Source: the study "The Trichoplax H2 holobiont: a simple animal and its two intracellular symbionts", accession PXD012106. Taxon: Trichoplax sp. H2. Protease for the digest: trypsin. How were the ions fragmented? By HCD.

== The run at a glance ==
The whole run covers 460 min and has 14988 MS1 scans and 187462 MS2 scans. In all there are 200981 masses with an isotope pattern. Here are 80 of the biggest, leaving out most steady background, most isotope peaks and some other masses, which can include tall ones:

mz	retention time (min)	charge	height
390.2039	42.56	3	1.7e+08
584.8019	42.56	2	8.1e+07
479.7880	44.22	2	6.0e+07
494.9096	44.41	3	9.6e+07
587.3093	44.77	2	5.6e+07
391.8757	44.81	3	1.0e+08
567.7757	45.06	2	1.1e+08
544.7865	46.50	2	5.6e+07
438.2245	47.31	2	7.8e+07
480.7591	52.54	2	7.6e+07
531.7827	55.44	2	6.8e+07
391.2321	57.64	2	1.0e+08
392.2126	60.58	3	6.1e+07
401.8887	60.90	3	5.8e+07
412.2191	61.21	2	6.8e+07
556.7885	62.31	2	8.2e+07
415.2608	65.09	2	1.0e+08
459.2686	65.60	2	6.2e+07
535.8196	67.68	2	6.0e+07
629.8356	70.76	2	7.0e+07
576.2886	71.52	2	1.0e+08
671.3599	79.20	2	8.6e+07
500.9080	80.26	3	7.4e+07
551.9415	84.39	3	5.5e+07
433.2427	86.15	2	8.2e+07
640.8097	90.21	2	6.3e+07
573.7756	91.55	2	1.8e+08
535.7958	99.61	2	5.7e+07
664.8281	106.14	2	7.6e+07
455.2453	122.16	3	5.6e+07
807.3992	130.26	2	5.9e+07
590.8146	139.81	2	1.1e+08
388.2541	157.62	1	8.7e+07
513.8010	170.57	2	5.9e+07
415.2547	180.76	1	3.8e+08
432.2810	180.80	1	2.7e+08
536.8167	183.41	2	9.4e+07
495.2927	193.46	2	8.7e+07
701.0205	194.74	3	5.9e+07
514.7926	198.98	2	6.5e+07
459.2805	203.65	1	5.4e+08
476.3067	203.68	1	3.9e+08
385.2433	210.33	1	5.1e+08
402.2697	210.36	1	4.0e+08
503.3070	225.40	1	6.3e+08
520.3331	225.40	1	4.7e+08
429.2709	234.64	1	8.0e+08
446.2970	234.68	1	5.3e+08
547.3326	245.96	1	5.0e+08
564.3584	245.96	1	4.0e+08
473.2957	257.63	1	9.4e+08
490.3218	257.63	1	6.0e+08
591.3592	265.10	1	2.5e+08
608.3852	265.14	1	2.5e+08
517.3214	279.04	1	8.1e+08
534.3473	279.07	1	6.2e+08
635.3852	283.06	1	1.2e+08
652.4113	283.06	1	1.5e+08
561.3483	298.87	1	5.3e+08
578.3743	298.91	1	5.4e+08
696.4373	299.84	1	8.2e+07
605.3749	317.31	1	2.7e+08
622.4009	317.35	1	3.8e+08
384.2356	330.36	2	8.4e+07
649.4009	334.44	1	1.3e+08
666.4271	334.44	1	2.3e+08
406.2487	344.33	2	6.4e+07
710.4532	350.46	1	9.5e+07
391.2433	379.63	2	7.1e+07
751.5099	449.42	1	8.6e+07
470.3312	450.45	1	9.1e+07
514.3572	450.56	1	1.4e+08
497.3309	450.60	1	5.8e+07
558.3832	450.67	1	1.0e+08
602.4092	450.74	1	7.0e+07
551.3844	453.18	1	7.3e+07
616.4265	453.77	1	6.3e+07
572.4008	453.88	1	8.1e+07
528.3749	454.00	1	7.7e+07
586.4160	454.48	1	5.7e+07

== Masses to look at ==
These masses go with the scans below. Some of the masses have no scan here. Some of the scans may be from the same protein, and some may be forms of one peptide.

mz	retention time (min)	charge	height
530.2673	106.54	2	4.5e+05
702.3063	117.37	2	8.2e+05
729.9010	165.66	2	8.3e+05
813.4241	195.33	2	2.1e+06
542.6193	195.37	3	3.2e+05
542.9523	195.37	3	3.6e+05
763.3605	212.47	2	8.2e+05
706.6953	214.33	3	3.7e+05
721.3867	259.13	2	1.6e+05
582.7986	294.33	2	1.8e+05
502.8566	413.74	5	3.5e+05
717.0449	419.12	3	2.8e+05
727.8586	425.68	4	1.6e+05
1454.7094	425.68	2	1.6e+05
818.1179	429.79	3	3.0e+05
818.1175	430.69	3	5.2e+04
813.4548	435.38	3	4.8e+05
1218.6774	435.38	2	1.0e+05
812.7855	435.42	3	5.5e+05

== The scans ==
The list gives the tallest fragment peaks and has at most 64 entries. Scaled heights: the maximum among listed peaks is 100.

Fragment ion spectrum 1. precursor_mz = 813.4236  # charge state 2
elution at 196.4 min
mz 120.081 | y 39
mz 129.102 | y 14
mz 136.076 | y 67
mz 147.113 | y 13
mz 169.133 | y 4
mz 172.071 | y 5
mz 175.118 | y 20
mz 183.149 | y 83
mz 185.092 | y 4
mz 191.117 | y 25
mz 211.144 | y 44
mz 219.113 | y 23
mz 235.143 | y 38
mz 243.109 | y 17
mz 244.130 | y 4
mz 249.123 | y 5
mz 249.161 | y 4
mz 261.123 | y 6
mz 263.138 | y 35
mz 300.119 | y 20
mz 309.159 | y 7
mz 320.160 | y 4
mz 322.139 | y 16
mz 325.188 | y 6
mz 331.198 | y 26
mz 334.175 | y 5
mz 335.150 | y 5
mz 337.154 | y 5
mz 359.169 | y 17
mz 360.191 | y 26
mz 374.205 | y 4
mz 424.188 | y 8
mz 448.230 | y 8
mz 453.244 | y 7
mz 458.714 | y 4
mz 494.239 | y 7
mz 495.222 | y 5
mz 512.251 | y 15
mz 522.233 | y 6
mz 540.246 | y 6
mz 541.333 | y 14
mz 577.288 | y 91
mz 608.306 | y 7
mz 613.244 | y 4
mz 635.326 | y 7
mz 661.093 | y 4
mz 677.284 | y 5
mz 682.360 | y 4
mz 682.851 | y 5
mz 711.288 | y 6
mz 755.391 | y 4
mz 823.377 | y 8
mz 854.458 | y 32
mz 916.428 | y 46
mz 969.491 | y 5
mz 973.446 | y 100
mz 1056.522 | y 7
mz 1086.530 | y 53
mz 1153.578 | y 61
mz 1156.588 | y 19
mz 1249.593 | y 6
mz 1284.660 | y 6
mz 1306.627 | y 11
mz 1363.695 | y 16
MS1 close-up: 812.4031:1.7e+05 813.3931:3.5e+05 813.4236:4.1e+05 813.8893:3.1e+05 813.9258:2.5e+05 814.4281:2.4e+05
Potential peptides:
1. VYPLPSDPSEPLPSK (0.99)
Matched peaks: {"147.113": "y1", "331.198": "y3", "541.333": "y5", "854.458": "y8", "969.491": "y9", "1056.522": "y10", "1153.578": "y11", "577.288": "y11++", "1363.695": "y13", "682.360": "y13++", "263.138": "b2", "360.191": "b3", "129.102": "y1-H2O", "235.143": "a2", "300.119": "PSD internal", "374.205": "YPL internal", "613.244": "PSDPSE internal", "136.076": "immonium Y"}
Likely interfering peptide: AFTGYLGPNQESWR, charge 2, m/z 813.39; its peaks: y1 175.118, b2 219.113, b3 320.160, y3 448.230, b5 540.246, y7 916.428, y8 973.446, y9 1086.530, y10 1249.593

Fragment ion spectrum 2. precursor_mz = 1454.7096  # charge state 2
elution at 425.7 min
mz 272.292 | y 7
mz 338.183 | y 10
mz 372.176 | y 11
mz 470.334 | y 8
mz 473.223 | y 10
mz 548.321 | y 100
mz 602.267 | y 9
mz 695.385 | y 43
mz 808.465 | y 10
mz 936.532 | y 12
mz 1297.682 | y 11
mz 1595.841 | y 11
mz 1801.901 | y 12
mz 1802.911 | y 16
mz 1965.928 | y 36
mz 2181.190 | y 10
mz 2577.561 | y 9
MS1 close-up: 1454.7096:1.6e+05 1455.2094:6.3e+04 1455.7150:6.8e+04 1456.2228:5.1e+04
Potential peptides:
1. TELEEVEIYNNFEDFVQLFPIYR isolated at M+1 (0.90)
Matched peaks: {"338.183": "y2", "548.321": "y4", "695.385": "y5", "808.465": "y6", "936.532": "y7", "1297.682": "y10", "1801.901": "y14", "473.223": "b4", "602.267": "b5", "372.176": "ELE internal", "1802.911": "y14 M+1"}

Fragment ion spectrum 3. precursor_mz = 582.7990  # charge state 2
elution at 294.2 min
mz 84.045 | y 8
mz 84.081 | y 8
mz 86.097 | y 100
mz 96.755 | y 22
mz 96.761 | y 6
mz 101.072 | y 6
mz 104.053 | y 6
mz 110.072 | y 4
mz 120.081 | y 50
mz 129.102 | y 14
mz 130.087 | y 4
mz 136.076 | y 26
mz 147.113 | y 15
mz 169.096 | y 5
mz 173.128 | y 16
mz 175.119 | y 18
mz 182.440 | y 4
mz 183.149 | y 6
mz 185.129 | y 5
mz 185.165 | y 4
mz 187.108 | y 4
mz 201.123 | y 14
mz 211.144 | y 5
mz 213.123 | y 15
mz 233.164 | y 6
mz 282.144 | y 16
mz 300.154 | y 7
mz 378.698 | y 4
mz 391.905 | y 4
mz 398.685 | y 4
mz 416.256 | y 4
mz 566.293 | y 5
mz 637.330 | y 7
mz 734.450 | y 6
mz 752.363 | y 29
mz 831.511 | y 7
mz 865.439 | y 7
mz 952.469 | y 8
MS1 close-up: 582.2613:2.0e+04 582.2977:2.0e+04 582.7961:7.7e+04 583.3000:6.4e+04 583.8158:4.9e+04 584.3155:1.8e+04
Potential peptides:
1. (ac)-AVSLDAYLDR (0.99)
Matched peaks: {"175.119": "y1", "566.293": "y4", "637.330": "y5", "752.363": "y6", "865.439": "y7", "952.469": "y8", "213.123": "b2", "300.154": "b3", "282.144": "b3-H2O", "185.129": "a2", "169.096": "VS-H2O internal", "173.128": "SL-CO internal", "187.108": "VS internal", "201.123": "SL internal", "86.097": "immonium L/I", "136.076": "immonium Y"}

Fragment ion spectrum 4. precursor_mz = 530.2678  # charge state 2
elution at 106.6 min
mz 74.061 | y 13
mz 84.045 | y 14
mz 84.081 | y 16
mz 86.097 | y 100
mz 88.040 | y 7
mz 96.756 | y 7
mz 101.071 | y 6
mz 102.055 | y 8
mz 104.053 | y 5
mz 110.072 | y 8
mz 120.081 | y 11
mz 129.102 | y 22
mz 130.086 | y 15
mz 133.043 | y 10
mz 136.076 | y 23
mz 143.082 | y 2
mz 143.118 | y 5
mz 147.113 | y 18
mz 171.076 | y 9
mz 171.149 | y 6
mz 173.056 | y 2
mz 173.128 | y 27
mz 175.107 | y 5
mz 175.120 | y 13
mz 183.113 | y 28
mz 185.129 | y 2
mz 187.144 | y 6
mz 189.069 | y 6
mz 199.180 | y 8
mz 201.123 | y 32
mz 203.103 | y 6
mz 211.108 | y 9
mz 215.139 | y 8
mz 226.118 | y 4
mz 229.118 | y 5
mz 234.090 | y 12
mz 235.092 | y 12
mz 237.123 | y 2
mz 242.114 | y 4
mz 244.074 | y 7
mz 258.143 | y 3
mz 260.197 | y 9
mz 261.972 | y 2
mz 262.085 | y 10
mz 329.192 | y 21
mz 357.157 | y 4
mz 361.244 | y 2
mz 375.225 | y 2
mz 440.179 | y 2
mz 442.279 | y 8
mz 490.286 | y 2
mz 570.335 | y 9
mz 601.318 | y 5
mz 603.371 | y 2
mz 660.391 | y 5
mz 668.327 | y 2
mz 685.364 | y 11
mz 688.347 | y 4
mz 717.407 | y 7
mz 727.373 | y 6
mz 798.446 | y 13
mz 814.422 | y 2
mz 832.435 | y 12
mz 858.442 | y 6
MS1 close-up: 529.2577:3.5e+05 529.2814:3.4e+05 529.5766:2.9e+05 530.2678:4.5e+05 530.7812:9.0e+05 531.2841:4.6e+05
Potential peptides:
1. C(cam)TLDQLPGR (0.99)
Matched peaks: {"175.120": "y1", "329.192": "y3", "442.279": "y4", "570.335": "y5", "685.364": "y6", "798.446": "y7", "262.085": "b2", "668.327": "y6-NH3", "244.074": "b2-H2O", "357.157": "b3-H2O", "133.043": "a1", "234.090": "a2", "74.061": "immonium T", "84.045": "immonium Q-NH3", "86.097": "immonium L/I", "88.040": "immonium D", "101.071": "immonium Q"}
Likely interfering peptide: EVDGGLETIK, charge 2, m/z 530.78; its peaks: y1 147.113, b2 229.118, y2 260.197, y3 361.244, y4 490.286, y5 603.371, y6 660.391, y8 832.435

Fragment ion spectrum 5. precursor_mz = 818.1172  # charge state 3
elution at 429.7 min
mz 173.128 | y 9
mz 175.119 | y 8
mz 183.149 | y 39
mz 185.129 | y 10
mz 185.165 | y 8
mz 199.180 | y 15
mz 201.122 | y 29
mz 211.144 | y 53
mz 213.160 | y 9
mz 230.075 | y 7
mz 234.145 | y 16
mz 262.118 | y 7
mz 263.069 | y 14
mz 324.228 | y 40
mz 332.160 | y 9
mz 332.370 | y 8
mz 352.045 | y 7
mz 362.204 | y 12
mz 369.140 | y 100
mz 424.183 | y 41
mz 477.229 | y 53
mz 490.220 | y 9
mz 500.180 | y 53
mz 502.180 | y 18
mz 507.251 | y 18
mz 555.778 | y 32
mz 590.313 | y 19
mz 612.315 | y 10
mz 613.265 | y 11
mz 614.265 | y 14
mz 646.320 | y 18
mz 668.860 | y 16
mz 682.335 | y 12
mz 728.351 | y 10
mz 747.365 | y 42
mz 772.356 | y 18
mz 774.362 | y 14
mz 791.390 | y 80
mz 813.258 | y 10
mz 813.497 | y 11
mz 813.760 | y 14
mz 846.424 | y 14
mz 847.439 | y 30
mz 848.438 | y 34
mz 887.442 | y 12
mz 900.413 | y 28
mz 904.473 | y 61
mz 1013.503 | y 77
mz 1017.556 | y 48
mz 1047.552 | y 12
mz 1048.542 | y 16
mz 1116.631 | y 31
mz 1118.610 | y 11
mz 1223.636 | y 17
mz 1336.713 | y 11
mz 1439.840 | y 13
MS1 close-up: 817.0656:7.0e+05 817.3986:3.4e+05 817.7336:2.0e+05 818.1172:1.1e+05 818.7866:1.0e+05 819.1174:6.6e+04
Potential peptides:
1. AIM(ox)DPDLAGLPLLVLLNSIDQSK (0.99)
Matched peaks: {"234.145": "y2", "362.204": "y3", "477.229": "y4", "590.313": "y5", "791.390": "y7", "904.473": "y8", "1017.556": "y9", "1116.631": "y10", "1439.840": "y13", "185.129": "b2", "332.160": "b3", "772.356": "b7", "900.413": "b9", "1013.503": "b10", "1223.636": "b12", "1336.713": "b13", "774.362": "y7-NH3", "887.442": "y8-NH3", "324.228": "LPL internal"}

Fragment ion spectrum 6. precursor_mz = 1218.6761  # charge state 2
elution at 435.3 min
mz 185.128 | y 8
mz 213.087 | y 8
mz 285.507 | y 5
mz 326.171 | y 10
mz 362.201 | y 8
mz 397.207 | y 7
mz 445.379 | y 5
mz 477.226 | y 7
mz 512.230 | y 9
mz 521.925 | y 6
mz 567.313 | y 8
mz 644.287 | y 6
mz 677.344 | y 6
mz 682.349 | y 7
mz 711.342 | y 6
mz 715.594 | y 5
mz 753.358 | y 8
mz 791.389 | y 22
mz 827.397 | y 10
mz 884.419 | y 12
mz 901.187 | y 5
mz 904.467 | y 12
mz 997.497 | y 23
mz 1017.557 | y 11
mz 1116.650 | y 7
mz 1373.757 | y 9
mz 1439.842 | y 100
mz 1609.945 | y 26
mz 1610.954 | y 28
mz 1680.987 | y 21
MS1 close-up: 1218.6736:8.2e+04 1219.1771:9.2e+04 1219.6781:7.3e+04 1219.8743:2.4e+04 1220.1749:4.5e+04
Relative to scan 5, this peptide measures about 15.99 Da lighter. Recurring here: that scan's b2, y3, y4, y7, y8, y9 and y13. Shifted by that mass: scan 5's b9 to 884.419, b10 to 997.497.
Potential peptides:
1. AIMDPDLAGLPLLVLLNSIDQSK (0.99)
Matched peaks: {"362.201": "y3", "477.226": "y4", "677.344": "y6", "791.389": "y7", "904.467": "y8", "1017.557": "y9", "1439.842": "y13", "1609.945": "y15", "1680.987": "y16", "185.128": "b2", "827.397": "b8", "884.419": "b9", "997.497": "b10", "213.087": "DP internal", "326.171": "PDL internal", "397.207": "PDLA internal", "567.313": "PDLAGL internal", "1610.954": "y15 M+1"}

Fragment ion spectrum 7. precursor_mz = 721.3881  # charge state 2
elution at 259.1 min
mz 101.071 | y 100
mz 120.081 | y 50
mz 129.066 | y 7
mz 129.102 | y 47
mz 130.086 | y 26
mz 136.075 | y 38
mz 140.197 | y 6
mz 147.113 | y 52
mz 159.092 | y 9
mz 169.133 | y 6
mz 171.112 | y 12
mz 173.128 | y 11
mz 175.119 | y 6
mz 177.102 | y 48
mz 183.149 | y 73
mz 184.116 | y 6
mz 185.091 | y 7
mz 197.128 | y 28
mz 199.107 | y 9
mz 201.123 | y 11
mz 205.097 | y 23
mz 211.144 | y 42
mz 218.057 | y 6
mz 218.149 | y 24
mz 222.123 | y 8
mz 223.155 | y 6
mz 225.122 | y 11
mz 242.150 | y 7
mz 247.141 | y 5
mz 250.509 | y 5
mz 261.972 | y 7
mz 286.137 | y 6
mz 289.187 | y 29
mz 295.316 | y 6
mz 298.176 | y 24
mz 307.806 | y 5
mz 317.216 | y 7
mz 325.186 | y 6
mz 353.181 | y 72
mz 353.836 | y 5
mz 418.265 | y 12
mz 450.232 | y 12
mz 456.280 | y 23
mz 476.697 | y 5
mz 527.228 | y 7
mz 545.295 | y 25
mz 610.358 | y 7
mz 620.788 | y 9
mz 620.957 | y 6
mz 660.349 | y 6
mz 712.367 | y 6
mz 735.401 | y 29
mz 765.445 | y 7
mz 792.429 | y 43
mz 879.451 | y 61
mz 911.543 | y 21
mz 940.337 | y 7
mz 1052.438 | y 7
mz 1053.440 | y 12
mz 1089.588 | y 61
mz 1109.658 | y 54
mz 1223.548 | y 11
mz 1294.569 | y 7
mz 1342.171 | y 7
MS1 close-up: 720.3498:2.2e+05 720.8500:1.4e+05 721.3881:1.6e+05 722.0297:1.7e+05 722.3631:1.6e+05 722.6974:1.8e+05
Potential peptides:
1. (pyro)-QLQPLSGPGYTGIK (0.99)
Matched peaks: {"147.113": "y1", "317.216": "y3", "418.265": "y4", "735.401": "y7", "792.429": "y8", "879.451": "y9", "1089.588": "y11", "545.295": "y11++", "225.122": "b2", "353.181": "b3", "450.232": "b4", "129.102": "y1-H2O", "130.086": "y1-NH3", "197.128": "a2", "325.186": "a3", "298.176": "PLS internal", "101.071": "immonium Q", "136.075": "immonium Y"}

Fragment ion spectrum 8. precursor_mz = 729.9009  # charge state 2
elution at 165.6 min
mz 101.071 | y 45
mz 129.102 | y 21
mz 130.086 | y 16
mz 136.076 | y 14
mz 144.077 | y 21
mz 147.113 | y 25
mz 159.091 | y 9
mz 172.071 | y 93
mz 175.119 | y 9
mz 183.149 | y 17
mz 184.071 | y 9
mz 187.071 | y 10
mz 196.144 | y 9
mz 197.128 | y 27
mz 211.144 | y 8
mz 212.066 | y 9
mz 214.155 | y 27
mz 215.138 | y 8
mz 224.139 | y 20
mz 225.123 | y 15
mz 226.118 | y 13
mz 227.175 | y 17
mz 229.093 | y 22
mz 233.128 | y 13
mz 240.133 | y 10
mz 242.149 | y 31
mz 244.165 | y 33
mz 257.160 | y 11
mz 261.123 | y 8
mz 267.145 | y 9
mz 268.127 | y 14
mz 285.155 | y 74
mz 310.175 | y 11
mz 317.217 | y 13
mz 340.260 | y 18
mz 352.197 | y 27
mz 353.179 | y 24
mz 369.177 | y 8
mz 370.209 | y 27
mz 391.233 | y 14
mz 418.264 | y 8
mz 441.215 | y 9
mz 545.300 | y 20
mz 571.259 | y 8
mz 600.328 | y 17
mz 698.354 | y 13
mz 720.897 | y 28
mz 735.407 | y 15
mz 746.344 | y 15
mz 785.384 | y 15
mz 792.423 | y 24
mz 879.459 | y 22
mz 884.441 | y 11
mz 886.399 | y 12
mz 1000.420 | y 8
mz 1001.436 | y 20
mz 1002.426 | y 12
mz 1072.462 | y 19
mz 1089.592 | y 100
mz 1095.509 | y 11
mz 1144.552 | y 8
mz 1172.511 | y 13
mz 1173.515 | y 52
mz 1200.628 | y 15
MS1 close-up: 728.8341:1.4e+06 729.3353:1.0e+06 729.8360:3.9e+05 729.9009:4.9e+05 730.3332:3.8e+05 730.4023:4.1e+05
Relative to scan 7, this peptide measures about 17.03 Da heavier. Shared peaks include scan 7's y1, y3, y4, y7, y8, y9, y11 and y11++. Shifted by that mass: that scan's b2 to 242.149, b3 to 370.209.
Potential peptides:
1. QLQPLSGPGYTGIK (0.99)
Matched peaks: {"147.113": "y1", "317.217": "y3", "418.264": "y4", "735.407": "y7", "792.423": "y8", "879.459": "y9", "1089.592": "y11", "545.300": "y11++", "242.149": "b2", "370.209": "b3", "129.102": "y1-H2O", "130.086": "y1-NH3", "1200.628": "y12-NH3", "600.328": "y12-H2O++", "224.139": "b2-H2O", "225.123": "b2-NH3", "352.197": "b3-H2O", "353.179": "b3-NH3", "101.071": "a1", "214.155": "a2", "720.897": "p-H2O++", "183.149": "PL-CO internal", "211.144": "PL internal", "226.118": "QP internal", "136.076": "immonium Y"}

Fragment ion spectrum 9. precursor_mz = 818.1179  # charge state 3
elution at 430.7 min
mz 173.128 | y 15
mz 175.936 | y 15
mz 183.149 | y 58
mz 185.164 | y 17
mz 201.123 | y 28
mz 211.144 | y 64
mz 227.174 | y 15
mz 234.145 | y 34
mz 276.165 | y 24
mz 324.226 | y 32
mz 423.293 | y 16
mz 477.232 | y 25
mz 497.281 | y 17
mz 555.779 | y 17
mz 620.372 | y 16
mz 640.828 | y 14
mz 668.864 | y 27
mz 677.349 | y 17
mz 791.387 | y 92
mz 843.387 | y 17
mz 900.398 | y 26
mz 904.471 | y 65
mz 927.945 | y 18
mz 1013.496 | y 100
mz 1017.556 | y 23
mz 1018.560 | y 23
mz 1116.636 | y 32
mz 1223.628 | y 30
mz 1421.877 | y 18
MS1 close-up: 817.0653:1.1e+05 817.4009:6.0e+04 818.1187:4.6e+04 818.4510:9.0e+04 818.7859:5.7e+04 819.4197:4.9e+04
The same precursor as scan 5. Shared peaks include scan 5's b10, b12, y2, y4, y7, y8, y9 and y10.
Potential peptides:
1. AIM(ox)DPDLAGLPLLVLLNSIDQSK (0.99)
Matched peaks: {"234.145": "y2", "477.232": "y4", "677.349": "y6", "791.387": "y7", "904.471": "y8", "1017.556": "y9", "1116.636": "y10", "843.387": "b8", "900.398": "b9", "1013.496": "b10", "1223.628": "b12", "173.128": "SI-CO internal", "183.149": "LP-CO internal", "201.123": "SI internal", "211.144": "LP internal", "227.174": "LL internal", "324.226": "LPL internal", "423.293": "PLLV internal", "1018.560": "y9 M+1"}

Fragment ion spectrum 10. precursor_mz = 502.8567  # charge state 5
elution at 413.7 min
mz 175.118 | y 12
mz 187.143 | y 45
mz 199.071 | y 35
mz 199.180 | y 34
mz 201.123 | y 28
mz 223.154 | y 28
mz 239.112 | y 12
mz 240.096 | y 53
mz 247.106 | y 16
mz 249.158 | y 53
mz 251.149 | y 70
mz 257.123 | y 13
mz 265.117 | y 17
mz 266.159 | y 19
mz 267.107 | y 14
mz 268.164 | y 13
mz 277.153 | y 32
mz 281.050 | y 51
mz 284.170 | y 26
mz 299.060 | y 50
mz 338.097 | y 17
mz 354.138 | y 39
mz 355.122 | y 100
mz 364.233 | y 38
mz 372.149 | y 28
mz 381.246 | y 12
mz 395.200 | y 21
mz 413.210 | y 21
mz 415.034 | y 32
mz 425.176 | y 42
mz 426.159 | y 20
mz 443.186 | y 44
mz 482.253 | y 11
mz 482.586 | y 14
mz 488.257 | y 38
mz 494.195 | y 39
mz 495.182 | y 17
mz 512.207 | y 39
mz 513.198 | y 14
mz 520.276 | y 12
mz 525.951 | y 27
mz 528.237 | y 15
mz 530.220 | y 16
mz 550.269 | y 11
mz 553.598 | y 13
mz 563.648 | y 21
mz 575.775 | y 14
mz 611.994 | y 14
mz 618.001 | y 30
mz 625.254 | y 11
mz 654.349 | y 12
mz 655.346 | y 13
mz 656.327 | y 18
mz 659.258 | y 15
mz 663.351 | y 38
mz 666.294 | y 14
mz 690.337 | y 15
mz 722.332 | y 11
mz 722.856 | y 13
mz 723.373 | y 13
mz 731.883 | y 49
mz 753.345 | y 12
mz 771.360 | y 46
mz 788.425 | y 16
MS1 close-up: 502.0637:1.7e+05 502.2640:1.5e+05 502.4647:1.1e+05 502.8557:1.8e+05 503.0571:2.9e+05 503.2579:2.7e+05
Potential peptides:
1. QQDASEYLLHLINTIDKDEHK (0.99)
Matched peaks: {"284.170": "y2", "413.210": "y3", "528.237": "y4", "656.327": "y5", "771.360": "y6", "550.269": "y9++", "663.351": "y11++", "731.883": "y12++", "488.257": "y12+++", "788.425": "y13++", "525.951": "y13+++", "563.648": "y14+++", "618.001": "y15+++", "257.123": "b2", "372.149": "b3", "443.186": "b4", "530.220": "b5", "659.258": "b6", "266.159": "y2-H2O", "395.200": "y3-H2O", "753.345": "y6-H2O", "654.349": "y11-H2O++", "723.373": "y12-NH3++", "239.112": "b2-H2O", "240.096": "b2-NH3", "354.138": "b3-H2O", "355.122": "b3-NH3", "425.176": "b4-H2O", "426.159": "b4-NH3", "512.207": "b5-H2O", "223.154": "LH-CO internal", "249.158": "YL-CO internal", "251.149": "LH internal", "267.107": "EH internal", "277.153": "YL internal", "364.233": "LLH internal"}

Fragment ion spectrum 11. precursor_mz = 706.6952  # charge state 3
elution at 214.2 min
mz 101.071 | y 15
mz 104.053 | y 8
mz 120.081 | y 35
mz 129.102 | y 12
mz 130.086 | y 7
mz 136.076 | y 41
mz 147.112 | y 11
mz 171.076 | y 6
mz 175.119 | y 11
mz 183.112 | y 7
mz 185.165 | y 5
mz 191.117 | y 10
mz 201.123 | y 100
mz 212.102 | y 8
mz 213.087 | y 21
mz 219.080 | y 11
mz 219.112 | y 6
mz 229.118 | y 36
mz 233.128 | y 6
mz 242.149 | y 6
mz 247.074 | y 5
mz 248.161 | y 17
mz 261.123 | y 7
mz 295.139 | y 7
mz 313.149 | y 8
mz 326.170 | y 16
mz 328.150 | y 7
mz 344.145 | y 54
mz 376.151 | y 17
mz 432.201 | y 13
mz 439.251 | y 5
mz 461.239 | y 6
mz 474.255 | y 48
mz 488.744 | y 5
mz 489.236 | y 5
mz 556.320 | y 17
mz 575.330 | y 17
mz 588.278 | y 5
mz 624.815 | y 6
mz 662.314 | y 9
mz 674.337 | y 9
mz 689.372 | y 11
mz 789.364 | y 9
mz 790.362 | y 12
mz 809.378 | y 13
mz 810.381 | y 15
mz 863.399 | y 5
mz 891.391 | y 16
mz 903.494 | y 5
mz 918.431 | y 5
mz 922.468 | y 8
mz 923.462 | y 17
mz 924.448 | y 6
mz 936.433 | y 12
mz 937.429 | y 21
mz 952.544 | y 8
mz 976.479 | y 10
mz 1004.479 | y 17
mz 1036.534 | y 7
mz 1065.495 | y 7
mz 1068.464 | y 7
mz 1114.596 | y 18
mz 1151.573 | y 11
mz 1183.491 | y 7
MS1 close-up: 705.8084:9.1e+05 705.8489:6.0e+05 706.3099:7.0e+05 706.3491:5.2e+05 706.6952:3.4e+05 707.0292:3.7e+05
Potential peptides:
1. INDRDNYIPNTINPVFGR (0.90)
Matched peaks: {"175.119": "y1", "575.330": "y5", "689.372": "y6", "903.494": "y8", "1114.596": "y10", "891.391": "b7", "1004.479": "b8", "863.399": "a7", "976.479": "a8", "120.081": "immonium F", "136.076": "immonium Y"}
Likely interfering peptide: YPDILFTEQER, charge 2, m/z 705.85; its peaks: b2 261.123, b3 376.151, b4 489.236, y5 662.314, y6 809.378

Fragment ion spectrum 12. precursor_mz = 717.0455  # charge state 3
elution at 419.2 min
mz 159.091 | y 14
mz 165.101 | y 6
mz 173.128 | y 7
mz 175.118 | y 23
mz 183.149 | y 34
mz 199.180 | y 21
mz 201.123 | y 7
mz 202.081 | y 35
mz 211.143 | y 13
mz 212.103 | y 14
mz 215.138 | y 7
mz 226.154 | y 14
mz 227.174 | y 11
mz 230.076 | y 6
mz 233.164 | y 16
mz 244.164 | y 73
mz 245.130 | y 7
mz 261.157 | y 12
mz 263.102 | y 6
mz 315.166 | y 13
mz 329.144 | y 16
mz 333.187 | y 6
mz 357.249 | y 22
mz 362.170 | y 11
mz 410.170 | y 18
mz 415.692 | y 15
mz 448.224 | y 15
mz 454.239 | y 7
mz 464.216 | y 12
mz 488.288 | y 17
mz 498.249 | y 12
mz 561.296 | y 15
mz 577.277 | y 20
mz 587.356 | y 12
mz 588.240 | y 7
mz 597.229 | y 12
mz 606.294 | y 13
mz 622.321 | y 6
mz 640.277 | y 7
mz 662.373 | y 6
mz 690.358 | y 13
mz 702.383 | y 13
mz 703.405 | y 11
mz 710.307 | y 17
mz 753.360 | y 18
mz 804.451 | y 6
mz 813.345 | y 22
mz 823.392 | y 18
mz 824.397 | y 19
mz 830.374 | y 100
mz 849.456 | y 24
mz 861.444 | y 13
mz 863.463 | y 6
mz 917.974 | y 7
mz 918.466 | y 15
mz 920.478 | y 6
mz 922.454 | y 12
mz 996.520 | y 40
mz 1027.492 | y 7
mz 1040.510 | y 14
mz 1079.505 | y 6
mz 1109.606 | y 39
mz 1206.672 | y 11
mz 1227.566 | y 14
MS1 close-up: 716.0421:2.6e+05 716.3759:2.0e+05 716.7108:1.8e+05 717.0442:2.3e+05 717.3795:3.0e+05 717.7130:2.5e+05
Potential peptides:
1. KNPNFDNPIIFFDVMLPK (0.99)
Matched peaks: {"244.164": "y2", "357.249": "y3", "488.288": "y4", "587.356": "y5", "702.383": "y6", "849.456": "y7", "996.520": "y8", "1109.606": "y9", "454.239": "b4", "830.374": "b7", "415.692": "b7++", "464.216": "b8++", "1040.510": "b9", "226.154": "y2-H2O", "813.345": "b7-NH3", "362.170": "FDV internal", "410.170": "FFD internal", "588.240": "PNFDN internal"}
Likely interfering peptide: DAHDSALIVFC(cam)DLIEC(cam)IR, charge 3, m/z 716.35; its peaks: y1 175.118, y4 577.277, y5 690.358, b7 710.307, b8 823.392, y7 918.466, b9 922.454

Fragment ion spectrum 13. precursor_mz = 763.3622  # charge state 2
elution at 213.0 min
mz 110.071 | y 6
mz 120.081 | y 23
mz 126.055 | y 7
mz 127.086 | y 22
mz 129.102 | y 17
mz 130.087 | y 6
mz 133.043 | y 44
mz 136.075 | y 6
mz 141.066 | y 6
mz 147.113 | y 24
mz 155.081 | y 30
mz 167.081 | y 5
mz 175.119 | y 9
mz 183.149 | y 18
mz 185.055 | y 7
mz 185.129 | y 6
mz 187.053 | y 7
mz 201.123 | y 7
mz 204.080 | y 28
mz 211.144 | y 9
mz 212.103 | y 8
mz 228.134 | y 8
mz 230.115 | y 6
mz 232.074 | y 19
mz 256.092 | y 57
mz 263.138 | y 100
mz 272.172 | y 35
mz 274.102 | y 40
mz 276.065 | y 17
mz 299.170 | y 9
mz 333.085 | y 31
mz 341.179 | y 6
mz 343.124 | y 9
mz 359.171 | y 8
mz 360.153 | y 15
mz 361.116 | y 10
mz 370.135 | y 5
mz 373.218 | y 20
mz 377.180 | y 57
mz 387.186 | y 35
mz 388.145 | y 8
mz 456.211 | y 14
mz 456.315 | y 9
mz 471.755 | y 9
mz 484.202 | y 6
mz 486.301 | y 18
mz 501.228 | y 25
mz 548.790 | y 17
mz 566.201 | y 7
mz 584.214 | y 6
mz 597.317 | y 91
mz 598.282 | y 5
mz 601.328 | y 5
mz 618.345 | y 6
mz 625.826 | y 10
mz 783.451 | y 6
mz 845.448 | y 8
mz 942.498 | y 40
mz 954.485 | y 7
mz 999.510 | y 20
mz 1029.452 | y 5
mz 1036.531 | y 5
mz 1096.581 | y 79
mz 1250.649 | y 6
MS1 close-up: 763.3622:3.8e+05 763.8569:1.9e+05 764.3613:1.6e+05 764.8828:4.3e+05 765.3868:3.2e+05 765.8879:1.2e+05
Potential peptides:
1. C(cam)DGPPGPPFDITPR (0.99)
Matched peaks: {"175.119": "y1", "272.172": "y2", "373.218": "y3", "486.301": "y4", "601.328": "y5", "845.448": "y7", "942.498": "y8", "471.755": "y8++", "999.510": "y9", "1096.581": "y10", "548.790": "y10++", "597.317": "y11++", "1250.649": "y12", "625.826": "y12++", "276.065": "b2", "333.085": "b3", "584.214": "b6", "566.201": "b6-H2O", "133.043": "a1", "127.086": "GP-CO internal", "155.081": "GP internal", "360.153": "PFD internal", "120.081": "immonium F"}

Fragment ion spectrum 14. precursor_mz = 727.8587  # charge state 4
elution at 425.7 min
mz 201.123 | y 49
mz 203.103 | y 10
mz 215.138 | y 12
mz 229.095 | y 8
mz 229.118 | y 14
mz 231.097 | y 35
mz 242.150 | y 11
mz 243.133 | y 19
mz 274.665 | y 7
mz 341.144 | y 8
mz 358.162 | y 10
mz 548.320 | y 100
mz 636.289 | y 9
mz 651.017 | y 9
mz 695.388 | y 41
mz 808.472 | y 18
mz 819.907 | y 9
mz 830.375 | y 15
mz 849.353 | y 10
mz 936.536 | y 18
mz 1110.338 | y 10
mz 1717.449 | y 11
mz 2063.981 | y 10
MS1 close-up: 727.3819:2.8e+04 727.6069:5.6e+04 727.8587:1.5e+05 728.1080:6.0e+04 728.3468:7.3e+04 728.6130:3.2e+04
Potential peptides:
1. TELEEVEIYNNFEDFVQLFPIYR isolated at M+1 (0.85)
2. something unlisted (0.15)
Matched peaks: {"548.320": "y4", "274.665": "y4++", "695.388": "y5", "808.472": "y6", "936.536": "y7", "231.097": "b2", "830.375": "b7", "203.103": "a2", "201.123": "EV-CO internal", "215.138": "EL-CO internal", "229.095": "NN internal", "229.118": "EV internal", "242.150": "QL internal", "243.133": "EL internal", "358.162": "EEV internal"}

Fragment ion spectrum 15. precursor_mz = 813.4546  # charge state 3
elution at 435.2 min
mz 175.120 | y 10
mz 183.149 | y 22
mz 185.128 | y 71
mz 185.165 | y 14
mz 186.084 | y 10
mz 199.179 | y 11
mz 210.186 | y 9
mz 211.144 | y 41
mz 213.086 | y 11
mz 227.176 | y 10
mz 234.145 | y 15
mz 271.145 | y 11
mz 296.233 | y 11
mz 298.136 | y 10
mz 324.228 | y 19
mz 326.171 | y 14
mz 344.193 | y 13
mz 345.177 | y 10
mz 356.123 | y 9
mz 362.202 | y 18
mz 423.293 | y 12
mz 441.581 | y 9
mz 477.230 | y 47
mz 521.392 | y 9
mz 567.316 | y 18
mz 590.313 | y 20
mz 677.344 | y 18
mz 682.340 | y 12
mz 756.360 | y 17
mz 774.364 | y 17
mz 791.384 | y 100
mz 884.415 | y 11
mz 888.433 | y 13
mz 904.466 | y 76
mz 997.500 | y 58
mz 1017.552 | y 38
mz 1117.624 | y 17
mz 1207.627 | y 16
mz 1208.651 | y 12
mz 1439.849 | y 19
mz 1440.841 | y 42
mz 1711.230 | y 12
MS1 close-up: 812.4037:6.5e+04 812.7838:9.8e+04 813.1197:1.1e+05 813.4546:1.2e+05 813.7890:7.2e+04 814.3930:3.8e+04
Potential peptides:
1. AIMDPDLAGLPLLVLLNSIDQSK isolated at M+2 (0.99)
Matched peaks: {"234.145": "y2", "362.202": "y3", "477.230": "y4", "590.313": "y5", "677.344": "y6", "791.384": "y7", "904.466": "y8", "1017.552": "y9", "1439.849": "y13", "185.128": "b2", "756.360": "b7", "884.415": "b9", "997.500": "b10", "1207.627": "b12", "344.193": "y3-H2O", "345.177": "y3-NH3", "774.364": "y7-NH3", "183.149": "LP-CO internal", "199.179": "LL-CO internal", "211.144": "LP internal", "213.086": "DP internal", "227.176": "LL internal", "324.228": "LPL internal", "326.171": "PDL internal", "423.293": "PLLV internal", "567.316": "PDLAGL internal", "1440.841": "y13 M+1"}

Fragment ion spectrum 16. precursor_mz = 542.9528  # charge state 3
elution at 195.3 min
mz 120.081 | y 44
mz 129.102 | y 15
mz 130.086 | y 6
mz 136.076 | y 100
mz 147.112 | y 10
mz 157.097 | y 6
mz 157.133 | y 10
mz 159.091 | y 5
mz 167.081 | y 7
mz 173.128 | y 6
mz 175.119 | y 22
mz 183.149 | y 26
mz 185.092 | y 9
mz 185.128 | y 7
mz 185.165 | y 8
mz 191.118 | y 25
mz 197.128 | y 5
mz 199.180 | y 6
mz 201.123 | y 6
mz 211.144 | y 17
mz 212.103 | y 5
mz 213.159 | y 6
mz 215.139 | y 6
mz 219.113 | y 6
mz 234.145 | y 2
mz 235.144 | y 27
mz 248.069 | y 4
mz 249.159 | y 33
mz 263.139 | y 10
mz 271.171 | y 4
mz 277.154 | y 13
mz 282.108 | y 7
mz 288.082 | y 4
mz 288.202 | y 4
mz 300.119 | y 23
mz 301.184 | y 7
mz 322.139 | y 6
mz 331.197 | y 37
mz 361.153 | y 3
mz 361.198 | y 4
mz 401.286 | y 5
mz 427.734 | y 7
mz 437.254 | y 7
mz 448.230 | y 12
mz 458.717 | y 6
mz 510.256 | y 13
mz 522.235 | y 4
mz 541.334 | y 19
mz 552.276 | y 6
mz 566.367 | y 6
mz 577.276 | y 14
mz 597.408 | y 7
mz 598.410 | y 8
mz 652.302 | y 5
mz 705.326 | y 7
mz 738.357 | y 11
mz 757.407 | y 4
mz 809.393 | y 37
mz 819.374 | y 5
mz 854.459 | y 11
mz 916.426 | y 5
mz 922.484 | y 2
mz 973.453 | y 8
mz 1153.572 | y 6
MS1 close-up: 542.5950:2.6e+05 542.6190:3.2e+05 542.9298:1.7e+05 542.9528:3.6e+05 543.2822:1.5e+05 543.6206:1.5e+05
Potential peptides:
1. VYPLPSDPSEPLPSK isolated at M+1 (0.99)
Matched peaks: {"147.112": "y1", "234.145": "y2", "331.197": "y3", "541.334": "y5", "271.171": "y5++", "757.407": "y7", "854.459": "y8", "427.734": "y8++", "1153.572": "y11", "263.139": "b2", "129.102": "y1-H2O", "130.086": "y1-NH3", "157.097": "y3-H2O++", "235.144": "a2", "282.108": "PSD-H2O internal", "300.119": "PSD internal", "510.256": "PLPSD internal", "136.076": "immonium Y"}

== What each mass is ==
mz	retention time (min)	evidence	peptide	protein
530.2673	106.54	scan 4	C(cam)TLDQLPGR	C2 domain-containing protein (B3S2U9)
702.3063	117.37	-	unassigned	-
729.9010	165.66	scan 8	QLQPLSGPGYTGIK	Ubiquitin carboxyl-terminal hydrolase (B3S034)
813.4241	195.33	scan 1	VYPLPSDPSEPLPSK	C2 domain-containing protein (B3S2U9)
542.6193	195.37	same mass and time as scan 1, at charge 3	VYPLPSDPSEPLPSK	C2 domain-containing protein (B3S2U9)
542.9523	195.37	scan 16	VYPLPSDPSEPLPSK isolated at M+1	C2 domain-containing protein (B3S2U9)
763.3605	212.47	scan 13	C(cam)DGPPGPPFDITPR	C2 domain-containing protein (B3S2U9)
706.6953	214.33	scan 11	INDRDNYIPNTINPVFGR	C2 domain-containing protein (B3S2U9)
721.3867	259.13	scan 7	(pyro)-QLQPLSGPGYTGIK	Ubiquitin carboxyl-terminal hydrolase (B3S034)
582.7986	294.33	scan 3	(ac)-AVSLDAYLDR	Ubiquitin carboxyl-terminal hydrolase (B3S034)
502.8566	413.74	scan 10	QQDASEYLLHLINTIDKDEHK	Ubiquitin carboxyl-terminal hydrolase (B3S034)
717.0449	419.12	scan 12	KNPNFDNPIIFFDVMLPK	C2 domain-containing protein (B3S2U9)
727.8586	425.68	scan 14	TELEEVEIYNNFEDFVQLFPIYR isolated at M+1	C2 domain-containing protein (B3S2U9)
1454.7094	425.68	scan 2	TELEEVEIYNNFEDFVQLFPIYR isolated at M+1	C2 domain-containing protein (B3S2U9)
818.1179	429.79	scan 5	AIM(ox)DPDLAGLPLLVLLNSIDQSK	ADP-ribosylation factor-like protein 15 (B3RRR0)
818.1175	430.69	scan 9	AIM(ox)DPDLAGLPLLVLLNSIDQSK	ADP-ribosylation factor-like protein 15 (B3RRR0)
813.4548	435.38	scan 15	AIMDPDLAGLPLLVLLNSIDQSK isolated at M+2	ADP-ribosylation factor-like protein 15 (B3RRR0)
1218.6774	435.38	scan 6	AIMDPDLAGLPLLVLLNSIDQSK	ADP-ribosylation factor-like protein 15 (B3RRR0)
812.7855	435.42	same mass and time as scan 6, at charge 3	AIMDPDLAGLPLLVLLNSIDQSK	ADP-ribosylation factor-like protein 15 (B3RRR0)

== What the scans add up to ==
- Scans 1, 2, 4, 11, 12, 13, 14 and 16: 6 peptides of C2 domain-containing protein (TRIADDRAFT_58489, B3S2U9, Trichoplax adhaerens). These scans cover residues 1222-1239, 1362-1384, 1408-1422, 1471-1488, 1654-1667 and 1788-1796 of its 1891 residues.
- Scans 3, 7, 8 and 10: 3 peptides of Ubiquitin carboxyl-terminal hydrolase (TRIADDRAFT_50430, B3S034, Trichoplax adhaerens). These scans cover residues 2-11, 308-321 and 418-438 of its 813 residues.